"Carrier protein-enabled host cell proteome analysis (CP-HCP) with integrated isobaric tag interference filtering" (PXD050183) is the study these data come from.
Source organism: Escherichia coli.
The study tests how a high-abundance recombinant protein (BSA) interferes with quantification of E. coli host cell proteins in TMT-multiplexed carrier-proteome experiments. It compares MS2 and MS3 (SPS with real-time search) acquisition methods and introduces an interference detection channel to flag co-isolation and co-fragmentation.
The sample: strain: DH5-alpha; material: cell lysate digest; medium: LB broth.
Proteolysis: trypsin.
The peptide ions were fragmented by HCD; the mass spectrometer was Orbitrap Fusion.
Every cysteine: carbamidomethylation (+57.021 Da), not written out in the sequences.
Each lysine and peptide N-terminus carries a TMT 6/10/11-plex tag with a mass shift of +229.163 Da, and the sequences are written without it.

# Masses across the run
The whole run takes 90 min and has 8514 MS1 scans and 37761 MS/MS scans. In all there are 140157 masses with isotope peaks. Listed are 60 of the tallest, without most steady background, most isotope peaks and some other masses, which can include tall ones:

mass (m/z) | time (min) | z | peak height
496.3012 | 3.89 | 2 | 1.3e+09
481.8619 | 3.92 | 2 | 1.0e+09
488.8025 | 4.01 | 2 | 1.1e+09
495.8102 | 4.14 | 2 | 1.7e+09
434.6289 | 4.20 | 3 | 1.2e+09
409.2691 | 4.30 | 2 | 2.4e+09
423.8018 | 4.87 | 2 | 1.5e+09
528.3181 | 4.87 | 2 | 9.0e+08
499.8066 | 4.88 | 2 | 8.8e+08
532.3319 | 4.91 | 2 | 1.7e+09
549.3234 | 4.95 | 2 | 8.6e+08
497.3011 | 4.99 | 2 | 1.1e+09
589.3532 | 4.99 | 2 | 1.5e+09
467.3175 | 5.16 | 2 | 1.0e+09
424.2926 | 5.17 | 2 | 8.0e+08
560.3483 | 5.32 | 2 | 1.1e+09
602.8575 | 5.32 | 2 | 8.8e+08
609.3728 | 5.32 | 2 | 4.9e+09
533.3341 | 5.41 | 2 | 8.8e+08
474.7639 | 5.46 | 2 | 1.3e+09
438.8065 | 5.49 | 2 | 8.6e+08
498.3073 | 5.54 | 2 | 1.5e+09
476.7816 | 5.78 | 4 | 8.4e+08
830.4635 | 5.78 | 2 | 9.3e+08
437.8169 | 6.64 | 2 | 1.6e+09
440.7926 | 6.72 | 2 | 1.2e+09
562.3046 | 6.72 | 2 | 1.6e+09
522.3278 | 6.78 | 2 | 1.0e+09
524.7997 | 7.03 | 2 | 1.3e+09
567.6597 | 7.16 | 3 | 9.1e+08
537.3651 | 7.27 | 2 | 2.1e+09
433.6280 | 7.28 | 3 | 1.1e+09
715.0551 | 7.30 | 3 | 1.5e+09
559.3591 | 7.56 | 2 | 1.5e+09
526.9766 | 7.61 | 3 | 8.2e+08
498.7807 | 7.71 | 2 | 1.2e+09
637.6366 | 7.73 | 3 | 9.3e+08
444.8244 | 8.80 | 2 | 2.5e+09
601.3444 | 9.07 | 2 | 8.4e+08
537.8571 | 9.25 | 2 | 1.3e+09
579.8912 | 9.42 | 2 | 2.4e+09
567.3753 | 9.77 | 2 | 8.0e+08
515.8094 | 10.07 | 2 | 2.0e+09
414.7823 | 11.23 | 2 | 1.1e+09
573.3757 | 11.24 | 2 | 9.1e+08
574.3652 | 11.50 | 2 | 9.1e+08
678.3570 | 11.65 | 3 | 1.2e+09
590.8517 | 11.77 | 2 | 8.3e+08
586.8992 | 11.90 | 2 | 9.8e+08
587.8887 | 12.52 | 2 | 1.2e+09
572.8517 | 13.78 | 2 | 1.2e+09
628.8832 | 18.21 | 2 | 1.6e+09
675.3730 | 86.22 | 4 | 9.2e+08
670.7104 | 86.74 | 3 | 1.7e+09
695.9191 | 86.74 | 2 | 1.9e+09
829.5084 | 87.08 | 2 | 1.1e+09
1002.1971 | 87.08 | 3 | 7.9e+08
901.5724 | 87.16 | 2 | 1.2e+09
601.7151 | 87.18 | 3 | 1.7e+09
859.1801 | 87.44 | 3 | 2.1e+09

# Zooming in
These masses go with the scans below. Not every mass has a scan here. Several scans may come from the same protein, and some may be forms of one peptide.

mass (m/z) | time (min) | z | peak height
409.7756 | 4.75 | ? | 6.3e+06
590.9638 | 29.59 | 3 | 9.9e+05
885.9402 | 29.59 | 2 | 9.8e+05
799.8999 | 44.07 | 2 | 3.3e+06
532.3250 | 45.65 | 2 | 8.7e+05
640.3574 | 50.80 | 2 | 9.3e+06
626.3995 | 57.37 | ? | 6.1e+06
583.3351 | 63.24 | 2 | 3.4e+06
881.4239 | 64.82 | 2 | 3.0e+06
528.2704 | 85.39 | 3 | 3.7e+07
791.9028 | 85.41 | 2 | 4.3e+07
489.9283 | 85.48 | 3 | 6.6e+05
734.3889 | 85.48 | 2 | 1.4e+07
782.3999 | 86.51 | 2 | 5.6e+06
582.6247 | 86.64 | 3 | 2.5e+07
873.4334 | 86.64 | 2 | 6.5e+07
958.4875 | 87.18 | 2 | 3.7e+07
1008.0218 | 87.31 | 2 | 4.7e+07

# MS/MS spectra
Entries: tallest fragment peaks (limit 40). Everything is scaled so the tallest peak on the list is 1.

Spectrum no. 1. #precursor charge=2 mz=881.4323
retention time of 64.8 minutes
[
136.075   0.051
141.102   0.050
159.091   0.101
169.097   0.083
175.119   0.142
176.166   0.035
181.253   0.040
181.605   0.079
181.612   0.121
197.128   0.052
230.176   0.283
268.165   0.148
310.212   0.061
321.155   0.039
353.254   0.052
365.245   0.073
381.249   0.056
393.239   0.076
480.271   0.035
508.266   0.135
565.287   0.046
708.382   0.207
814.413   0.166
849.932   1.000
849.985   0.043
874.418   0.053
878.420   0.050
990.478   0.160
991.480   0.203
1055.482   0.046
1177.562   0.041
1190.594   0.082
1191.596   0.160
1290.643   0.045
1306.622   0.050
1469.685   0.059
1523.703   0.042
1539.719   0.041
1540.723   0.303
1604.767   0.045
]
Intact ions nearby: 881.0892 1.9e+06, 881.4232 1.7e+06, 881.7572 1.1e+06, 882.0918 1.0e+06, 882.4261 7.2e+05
Match: YDGM(ox)NLDWLAYR (0.75)
From: Tryptophanase (tnaA, P0A853), if the peptide is right
Marked peaks: 136.075 is imm(Y) | 159.091 is imm(W) | 175.119 is y1 | 321.155 is y2-NH3 | 365.245 is a1 | 393.239 is b1 | 480.271 is a2 | 508.266 is b2 | 565.287 is b3 | 708.382 is y5 | 990.478 is b7-CH4SO

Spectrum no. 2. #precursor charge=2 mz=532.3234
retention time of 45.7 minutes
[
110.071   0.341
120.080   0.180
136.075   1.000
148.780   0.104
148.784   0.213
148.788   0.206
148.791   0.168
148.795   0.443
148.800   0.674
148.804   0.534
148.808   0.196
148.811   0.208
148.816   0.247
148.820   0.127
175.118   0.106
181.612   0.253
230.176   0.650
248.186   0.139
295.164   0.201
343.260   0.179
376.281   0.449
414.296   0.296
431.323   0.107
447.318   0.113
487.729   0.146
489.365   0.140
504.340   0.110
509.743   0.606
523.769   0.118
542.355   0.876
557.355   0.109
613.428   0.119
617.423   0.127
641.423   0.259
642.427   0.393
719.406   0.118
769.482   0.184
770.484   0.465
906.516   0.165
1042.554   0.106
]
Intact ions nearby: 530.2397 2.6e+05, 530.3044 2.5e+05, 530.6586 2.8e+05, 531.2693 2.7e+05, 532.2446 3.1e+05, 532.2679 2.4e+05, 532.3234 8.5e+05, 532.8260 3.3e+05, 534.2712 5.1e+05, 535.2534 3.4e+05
Match: IAQVQYL (0.95)
From: Tryptophanase (tnaA, P0A853)
Marked peaks: 136.075 is imm(Y) | 295.164 is y2 | 343.260 is b1 | 414.296 is b2 | 542.355 is b3 | 613.428 is a4 | 641.423 is b4 | 769.482 is b5

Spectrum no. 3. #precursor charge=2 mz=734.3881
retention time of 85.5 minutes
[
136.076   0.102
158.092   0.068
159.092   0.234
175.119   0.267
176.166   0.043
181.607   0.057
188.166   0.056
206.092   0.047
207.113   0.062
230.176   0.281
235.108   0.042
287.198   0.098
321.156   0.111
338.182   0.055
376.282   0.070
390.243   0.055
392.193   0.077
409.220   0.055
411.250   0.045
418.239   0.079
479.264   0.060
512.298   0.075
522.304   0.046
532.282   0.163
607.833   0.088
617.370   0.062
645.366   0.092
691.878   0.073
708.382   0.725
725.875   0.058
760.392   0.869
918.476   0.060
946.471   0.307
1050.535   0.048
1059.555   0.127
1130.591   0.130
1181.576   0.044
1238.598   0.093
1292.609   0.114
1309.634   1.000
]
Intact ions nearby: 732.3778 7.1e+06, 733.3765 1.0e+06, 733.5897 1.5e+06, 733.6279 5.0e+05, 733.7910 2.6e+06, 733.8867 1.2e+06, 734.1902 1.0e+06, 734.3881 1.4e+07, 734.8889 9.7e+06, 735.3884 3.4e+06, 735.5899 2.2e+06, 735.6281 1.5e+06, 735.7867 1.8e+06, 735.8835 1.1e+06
Match: GMNLDWLAYR (0.99)
From: Tryptophanase (tnaA, P0A853)
Marked peaks: 136.076 is imm(Y) | 158.092 is y1-NH3 | 159.092 is imm(W) | 175.119 is y1 | 207.113 is internal AY-CO | 235.108 is internal AY | 321.156 is y2-NH3 | 338.182 is y2 | 390.243 is a2 | 392.193 is y3-NH3 | 409.220 is y3 | 418.239 is b2 | 522.304 is y4 | 532.282 is b3 | 617.370 is a4 | 645.366 is b4 | 708.382 is y5 | 725.875 is p-NH3²⁺ | 760.392 is b5 | 918.476 is y7-H2O | 946.471 is b6 | 1050.535 is y8 | 1059.555 is b7 | 1130.591 is b8 | 1181.576 is y9

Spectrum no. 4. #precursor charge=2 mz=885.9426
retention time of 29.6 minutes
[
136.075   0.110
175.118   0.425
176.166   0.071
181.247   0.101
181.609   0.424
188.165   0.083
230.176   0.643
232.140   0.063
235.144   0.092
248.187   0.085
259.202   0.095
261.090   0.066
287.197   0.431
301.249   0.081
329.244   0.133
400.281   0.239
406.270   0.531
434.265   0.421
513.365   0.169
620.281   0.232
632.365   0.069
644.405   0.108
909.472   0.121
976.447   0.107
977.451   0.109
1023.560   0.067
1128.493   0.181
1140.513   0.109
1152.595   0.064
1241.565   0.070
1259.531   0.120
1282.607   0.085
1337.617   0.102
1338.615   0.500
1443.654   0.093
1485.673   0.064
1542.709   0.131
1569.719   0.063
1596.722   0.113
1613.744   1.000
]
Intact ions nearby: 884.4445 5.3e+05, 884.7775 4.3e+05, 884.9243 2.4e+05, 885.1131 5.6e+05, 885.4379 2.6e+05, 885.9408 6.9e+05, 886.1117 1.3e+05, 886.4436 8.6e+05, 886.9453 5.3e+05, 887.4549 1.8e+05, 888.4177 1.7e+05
Match: GFPTYGGLEGGAMER (0.99)
From: Tryptophanase (tnaA, P0A853)
Marked peaks: 136.075 is imm(Y) | 175.118 is y1 | 287.197 is b1 | 406.270 is a2 | 434.265 is b2 | 620.281 is y6 | 632.365 is b4 | 909.472 is b7 | 976.447 is y10 | 977.451 is y10 13C | 1337.617 is y13

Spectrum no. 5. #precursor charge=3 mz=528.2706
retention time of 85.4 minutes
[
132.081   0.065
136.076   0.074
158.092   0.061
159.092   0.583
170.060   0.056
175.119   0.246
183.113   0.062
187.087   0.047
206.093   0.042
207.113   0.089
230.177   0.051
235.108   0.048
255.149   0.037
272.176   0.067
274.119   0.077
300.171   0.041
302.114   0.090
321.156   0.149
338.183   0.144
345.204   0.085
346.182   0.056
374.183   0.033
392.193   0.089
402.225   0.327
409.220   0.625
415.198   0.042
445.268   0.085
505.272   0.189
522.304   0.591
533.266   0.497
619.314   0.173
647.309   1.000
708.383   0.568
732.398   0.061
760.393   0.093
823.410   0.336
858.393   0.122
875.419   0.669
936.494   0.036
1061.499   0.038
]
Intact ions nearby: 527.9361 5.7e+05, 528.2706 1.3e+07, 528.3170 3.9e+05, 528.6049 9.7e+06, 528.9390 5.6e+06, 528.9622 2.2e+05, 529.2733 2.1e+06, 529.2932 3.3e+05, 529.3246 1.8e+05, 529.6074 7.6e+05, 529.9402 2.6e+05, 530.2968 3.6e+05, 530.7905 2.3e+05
Relative to scan 3, this peptide measures about 115.03 Da heavier. Recurring here: that scan's y1, y2, y3, y4 and y5. Shifted by that mass: that scan's b2 to 533.266 (b3 here), b3 to 647.309 (b4 here), b4 to 760.393 (b5 here), b5 to 875.419 (b6 here), b6 to 1061.499 (b7 here).
Match: DGMNLDWLAYR (0.99)
From: Tryptophanase (tnaA, P0A853)
Marked peaks: 136.076 is imm(Y) | 158.092 is y1-NH3 | 159.092 is imm(W) | 175.119 is y1 | 207.113 is internal AY-CO | 235.108 is internal AY | 272.176 is internal WL-CO | 274.119 is internal DW-CO | 300.171 is internal WL | 302.114 is internal DW | 321.156 is y2-NH3 | 338.183 is y2 | 345.204 is b1 | 346.182 is y5-NH3²⁺ | 392.193 is y3-NH3 | 402.225 is b2 | 409.220 is y3 | 415.198 is internal LDW | 505.272 is a3 | 522.304 is y4 | 533.266 is b3 | 619.314 is a4 | 647.309 is b4 | 708.383 is y5 | 732.398 is a5 | 760.393 is b5 | 823.410 is y6 | 858.393 is b6-NH3 | 875.419 is b6 | 936.494 is y7 | 1061.499 is b7

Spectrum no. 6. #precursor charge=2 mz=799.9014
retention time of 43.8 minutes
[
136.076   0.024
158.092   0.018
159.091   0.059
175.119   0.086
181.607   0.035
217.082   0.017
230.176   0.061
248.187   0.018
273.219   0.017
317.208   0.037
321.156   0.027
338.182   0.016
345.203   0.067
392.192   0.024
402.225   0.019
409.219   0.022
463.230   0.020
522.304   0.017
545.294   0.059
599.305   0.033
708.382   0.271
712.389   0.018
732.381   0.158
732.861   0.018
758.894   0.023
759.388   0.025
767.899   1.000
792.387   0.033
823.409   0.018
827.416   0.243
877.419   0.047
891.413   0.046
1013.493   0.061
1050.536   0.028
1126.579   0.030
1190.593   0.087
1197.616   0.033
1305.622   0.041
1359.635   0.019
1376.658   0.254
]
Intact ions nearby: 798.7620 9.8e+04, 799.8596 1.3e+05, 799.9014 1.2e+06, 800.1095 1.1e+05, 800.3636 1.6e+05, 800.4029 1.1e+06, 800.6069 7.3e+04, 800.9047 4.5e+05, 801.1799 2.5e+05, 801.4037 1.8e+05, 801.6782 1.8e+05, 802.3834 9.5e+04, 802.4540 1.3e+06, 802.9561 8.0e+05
Against scan 5, the neutral mass is about 16.00 Da heavier. The peaks in common include scan 5's y1, y2, y3, y4, y5 and y6. Shifted by that mass: scan 5's b6 to 891.413.
Match: DGM(ox)NLDWLAYR (0.99)
From: Tryptophanase (tnaA, P0A853)
Marked peaks: 136.076 is imm(Y) | 158.092 is y1-NH3 | 159.091 is imm(W) | 175.119 is y1 | 321.156 is y2-NH3 | 338.182 is y2 | 392.192 is y3-NH3 | 409.219 is y3 | 522.304 is y4 | 708.382 is y5 | 767.899 is p-CH4SO²⁺ | 823.409 is y6 | 891.413 is b6 | 1013.493 is b7-CH4SO | 1050.536 is y8 | 1126.579 is b8-CH4SO | 1190.593 is y10-CH4SO | 1197.616 is b9-CH4SO

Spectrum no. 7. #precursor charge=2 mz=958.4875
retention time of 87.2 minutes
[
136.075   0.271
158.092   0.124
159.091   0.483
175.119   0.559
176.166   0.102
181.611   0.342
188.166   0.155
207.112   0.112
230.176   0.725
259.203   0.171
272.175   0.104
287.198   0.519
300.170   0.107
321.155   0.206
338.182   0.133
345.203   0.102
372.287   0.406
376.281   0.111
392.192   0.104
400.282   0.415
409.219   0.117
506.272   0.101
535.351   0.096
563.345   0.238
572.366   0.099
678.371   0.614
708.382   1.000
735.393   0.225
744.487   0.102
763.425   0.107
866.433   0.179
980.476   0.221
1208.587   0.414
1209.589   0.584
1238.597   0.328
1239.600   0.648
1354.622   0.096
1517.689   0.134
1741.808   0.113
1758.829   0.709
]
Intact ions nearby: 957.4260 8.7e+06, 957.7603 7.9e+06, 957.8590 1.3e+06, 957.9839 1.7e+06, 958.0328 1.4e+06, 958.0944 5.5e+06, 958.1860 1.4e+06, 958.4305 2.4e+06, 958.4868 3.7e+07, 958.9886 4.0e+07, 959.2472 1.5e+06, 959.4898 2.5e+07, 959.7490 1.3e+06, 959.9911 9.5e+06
Relative to scan 5, the neutral mass is about 333.17 Da heavier. Shared peaks include scan 5's y1, y2, y3 and y5. Moved by the same mass: scan 5's b1 to 678.371 (b4 here), b2 to 735.393 (b5 here), b3 to 866.433 (b6 here), b4 to 980.476 (b7 here), b6 to 1208.587 (b9 here).
Match: GLYDGMNLDWLAYR (0.99)
From: Tryptophanase (tnaA, P0A853)
Marked peaks: 136.075 is imm(Y) | 158.092 is y1-NH3 | 159.091 is imm(W) | 175.119 is y1 | 272.175 is internal WL-CO | 300.170 is internal WL | 321.155 is y2-NH3 | 338.182 is y2 | 372.287 is a2 | 392.192 is y3-NH3 | 400.282 is b2 | 409.219 is y3 | 535.351 is a3 | 563.345 is b3 | 678.371 is b4 | 708.382 is y5 | 735.393 is b5 | 866.433 is b6 | 980.476 is b7 | 1208.587 is b9 | 1209.589 is b9 13C | 1238.597 is y10

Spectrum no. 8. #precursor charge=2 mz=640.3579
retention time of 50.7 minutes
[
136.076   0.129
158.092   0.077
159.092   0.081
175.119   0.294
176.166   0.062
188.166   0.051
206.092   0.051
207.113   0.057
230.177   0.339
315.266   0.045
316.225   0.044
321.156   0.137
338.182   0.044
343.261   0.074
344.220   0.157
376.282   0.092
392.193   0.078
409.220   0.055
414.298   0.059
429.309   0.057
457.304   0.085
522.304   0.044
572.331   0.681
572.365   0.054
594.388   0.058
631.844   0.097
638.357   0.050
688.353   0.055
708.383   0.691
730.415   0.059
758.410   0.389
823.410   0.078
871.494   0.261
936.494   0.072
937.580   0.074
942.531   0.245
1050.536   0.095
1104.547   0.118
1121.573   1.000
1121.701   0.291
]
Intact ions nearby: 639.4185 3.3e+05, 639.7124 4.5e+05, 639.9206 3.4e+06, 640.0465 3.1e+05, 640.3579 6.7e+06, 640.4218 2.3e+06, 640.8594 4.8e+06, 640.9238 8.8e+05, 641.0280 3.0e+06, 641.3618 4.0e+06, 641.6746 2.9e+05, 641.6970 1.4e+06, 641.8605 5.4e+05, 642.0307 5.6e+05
Compared with scan 3, this peptide measures about 188.06 Da lighter. Shared peaks include that scan's y1, y2, y3, y4 and y5. Moved by the same mass: scan 3's b6 to 758.410 (b4 here), b7 to 871.494 (b5 here), b8 to 942.531 (b6 here).
Match: NLDWLAYR (0.99)
From: Tryptophanase (tnaA, P0A853)
Marked peaks: 136.076 is imm(Y) | 158.092 is y1-NH3 | 159.092 is imm(W) | 175.119 is y1 | 321.156 is y2-NH3 | 338.182 is y2 | 392.193 is y3-NH3 | 409.220 is y3 | 522.304 is y4 | 631.844 is p-NH3²⁺ | 708.383 is y5 | 758.410 is b4 | 823.410 is y6 | 871.494 is b5 | 936.494 is y7 | 942.531 is b6

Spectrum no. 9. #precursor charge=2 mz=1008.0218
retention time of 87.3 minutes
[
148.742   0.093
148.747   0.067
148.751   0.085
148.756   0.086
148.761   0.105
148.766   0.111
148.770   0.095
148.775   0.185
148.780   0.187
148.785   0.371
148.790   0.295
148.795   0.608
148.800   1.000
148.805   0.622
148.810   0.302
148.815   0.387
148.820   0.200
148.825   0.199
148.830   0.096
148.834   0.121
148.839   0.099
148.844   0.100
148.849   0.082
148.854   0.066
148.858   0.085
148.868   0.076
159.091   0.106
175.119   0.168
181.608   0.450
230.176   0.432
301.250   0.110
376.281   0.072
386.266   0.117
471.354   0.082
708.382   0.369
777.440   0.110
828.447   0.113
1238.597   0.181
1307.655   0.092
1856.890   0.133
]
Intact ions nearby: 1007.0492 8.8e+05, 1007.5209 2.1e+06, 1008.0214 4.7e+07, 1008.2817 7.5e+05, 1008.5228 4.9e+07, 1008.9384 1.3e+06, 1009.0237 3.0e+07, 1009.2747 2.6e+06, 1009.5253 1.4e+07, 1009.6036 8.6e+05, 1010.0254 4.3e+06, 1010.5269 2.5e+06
Against scan 7, this peptide measures about 99.07 Da heavier. The peaks in common include that scan's y1, y5 and y10. Shifted by that mass: that scan's b4 to 777.440 (b5 here), b9 to 1307.655 (b10 here).
Match: VGLYDGMNLDWLAYR (0.65)
From: Tryptophanase (tnaA, P0A853), if the peptide is right
Marked peaks: 159.091 is imm(W) | 175.119 is y1 | 386.266 is b2 | 471.354 is a3 | 708.382 is y5 | 777.440 is b5 | 1238.597 is y10 | 1307.655 is b10

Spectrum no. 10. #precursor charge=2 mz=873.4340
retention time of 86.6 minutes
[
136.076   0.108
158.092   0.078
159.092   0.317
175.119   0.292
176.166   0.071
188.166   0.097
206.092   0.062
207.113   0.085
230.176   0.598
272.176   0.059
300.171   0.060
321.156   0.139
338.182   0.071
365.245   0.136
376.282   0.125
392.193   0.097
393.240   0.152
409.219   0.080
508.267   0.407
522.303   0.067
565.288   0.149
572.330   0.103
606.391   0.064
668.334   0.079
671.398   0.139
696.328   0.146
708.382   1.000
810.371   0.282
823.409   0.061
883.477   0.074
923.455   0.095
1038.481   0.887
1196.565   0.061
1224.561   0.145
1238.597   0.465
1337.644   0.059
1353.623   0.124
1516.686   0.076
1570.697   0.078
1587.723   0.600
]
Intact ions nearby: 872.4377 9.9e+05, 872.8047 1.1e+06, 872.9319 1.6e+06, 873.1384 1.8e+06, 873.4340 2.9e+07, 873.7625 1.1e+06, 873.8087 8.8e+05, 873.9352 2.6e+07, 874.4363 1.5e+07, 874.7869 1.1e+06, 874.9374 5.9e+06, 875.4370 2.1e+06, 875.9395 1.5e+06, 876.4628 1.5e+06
Against scan 5, the neutral mass is about 163.06 Da heavier. The peaks in common include scan 5's y1, y2, y3, y4, y5 and y6. Moved by the same mass: that scan's b1 to 508.267 (b2 here), b2 to 565.288 (b3 here), b3 to 696.328 (b4 here), b4 to 810.371 (b5 here), b5 to 923.455 (b6 here).
Match: YDGMNLDWLAYR (0.99)
From: Tryptophanase (tnaA, P0A853)
Marked peaks: 136.076 is imm(Y) | 158.092 is y1-NH3 | 159.092 is imm(W) | 175.119 is y1 | 272.176 is internal WL-CO | 300.171 is internal WL | 321.156 is y2-NH3 | 338.182 is y2 | 365.245 is a1 | 392.193 is y3-NH3 | 393.240 is b1 | 409.219 is y3 | 508.267 is b2 | 522.303 is y4 | 565.288 is b3 | 668.334 is a4 | 696.328 is b4 | 708.382 is y5 | 810.371 is b5 | 823.409 is y6 | 923.455 is b6 | 1038.481 is b7 | 1196.565 is a8 | 1224.561 is b8 | 1238.597 is y10 | 1337.644 is b9 | 1353.623 is y11

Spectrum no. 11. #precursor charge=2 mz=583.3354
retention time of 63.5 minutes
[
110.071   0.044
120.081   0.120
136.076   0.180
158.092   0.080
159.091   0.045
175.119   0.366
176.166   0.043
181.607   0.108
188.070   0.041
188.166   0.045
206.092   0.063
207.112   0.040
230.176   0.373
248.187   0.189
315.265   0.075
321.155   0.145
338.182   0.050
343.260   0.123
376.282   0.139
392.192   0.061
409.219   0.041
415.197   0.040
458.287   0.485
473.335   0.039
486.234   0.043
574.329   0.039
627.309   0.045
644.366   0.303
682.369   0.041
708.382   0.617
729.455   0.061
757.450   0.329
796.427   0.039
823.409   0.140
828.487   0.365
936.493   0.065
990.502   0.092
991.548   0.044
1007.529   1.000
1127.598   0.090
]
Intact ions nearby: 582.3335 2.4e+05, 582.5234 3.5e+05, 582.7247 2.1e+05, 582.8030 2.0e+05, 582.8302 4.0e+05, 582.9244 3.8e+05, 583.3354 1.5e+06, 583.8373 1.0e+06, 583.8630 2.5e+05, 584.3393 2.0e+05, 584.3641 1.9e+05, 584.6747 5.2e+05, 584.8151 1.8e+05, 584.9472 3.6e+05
Compared with scan 8, this peptide measures about 114.04 Da lighter. Shared peaks include scan 8's y1, y2, y3, y5 and y6. Shifted by that mass: that scan's b4 to 644.366 (b3 here), b5 to 757.450 (b4 here), b6 to 828.487 (b5 here).
Match: LDWLAYR (0.99)
From: Tryptophanase (tnaA, P0A853)
Marked peaks: 136.076 is imm(Y) | 158.092 is y1-NH3 | 159.091 is imm(W) | 175.119 is y1 | 315.265 is a1 | 321.155 is y2-NH3 | 338.182 is y2 | 343.260 is b1 | 392.192 is y3-NH3 | 409.219 is y3 | 415.197 is internal DWL | 458.287 is b2 | 486.234 is internal DWLA | 574.329 is p-H2O²⁺ | 644.366 is b3 | 708.382 is y5 | 729.455 is a4 | 757.450 is b4 | 823.409 is y6 | 828.487 is b5 | 991.548 is b6

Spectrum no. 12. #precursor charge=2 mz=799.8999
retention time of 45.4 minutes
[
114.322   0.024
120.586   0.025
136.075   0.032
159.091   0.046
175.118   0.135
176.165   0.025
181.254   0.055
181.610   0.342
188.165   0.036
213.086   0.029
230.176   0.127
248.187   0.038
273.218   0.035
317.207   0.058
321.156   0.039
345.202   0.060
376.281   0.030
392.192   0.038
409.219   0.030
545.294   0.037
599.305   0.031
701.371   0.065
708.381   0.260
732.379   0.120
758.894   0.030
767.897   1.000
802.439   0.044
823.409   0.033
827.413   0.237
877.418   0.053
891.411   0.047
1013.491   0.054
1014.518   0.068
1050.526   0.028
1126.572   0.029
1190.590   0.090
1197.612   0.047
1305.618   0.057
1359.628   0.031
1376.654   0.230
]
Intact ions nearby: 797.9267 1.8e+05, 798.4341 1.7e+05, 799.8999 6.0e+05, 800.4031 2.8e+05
Same precursor as scan 6, but 2 min later. Recurring here: that scan's b6, y1, y3, y5, y6 and y8.
Match: DGM(ox)NLDWLAYR (0.99)
From: Tryptophanase (tnaA, P0A853)
Marked peaks: 136.075 is imm(Y) | 159.091 is imm(W) | 175.118 is y1 | 317.207 is a1 | 321.156 is y2-NH3 | 345.202 is b1 | 392.192 is y3-NH3 | 409.219 is y3 | 708.381 is y5 | 767.897 is p-CH4SO²⁺ | 823.409 is y6 | 827.413 is b6-CH4SO | 891.411 is b6 | 1013.491 is b7-CH4SO | 1050.526 is y8 | 1126.572 is b8-CH4SO | 1190.590 is b8 | 1197.612 is b9-CH4SO

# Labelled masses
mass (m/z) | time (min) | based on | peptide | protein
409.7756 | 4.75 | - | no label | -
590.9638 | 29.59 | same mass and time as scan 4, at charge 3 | GFPTYGGLEGGAMER | tnaA
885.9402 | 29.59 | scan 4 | GFPTYGGLEGGAMER | tnaA
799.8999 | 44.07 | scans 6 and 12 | DGM(ox)NLDWLAYR | tnaA
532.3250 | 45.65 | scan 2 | IAQVQYL | tnaA
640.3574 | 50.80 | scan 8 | NLDWLAYR | tnaA
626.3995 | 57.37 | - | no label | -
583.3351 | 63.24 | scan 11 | LDWLAYR | tnaA
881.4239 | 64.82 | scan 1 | YDGM(ox)NLDWLAYR (uncertain) | tnaA, if the peptide is right
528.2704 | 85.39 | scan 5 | DGMNLDWLAYR | tnaA
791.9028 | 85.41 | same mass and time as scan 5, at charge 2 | DGMNLDWLAYR | tnaA
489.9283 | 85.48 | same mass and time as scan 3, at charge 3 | GMNLDWLAYR | tnaA
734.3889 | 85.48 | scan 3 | GMNLDWLAYR | tnaA
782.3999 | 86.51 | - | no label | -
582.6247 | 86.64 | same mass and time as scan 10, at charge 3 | YDGMNLDWLAYR | tnaA
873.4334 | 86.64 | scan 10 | YDGMNLDWLAYR | tnaA
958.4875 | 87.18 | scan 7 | GLYDGMNLDWLAYR | tnaA
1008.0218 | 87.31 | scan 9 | VGLYDGMNLDWLAYR (uncertain) | tnaA, if the peptide is right

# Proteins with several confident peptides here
- Scans 2, 3, 4, 5, 6, 7, 8, 10, 11 and 12: 8 peptides of Tryptophanase (tnaA, P0A853). These scans cover residues 303-317 and 321-341 of its 471 residues. Scans 1 and 9 may belong here too.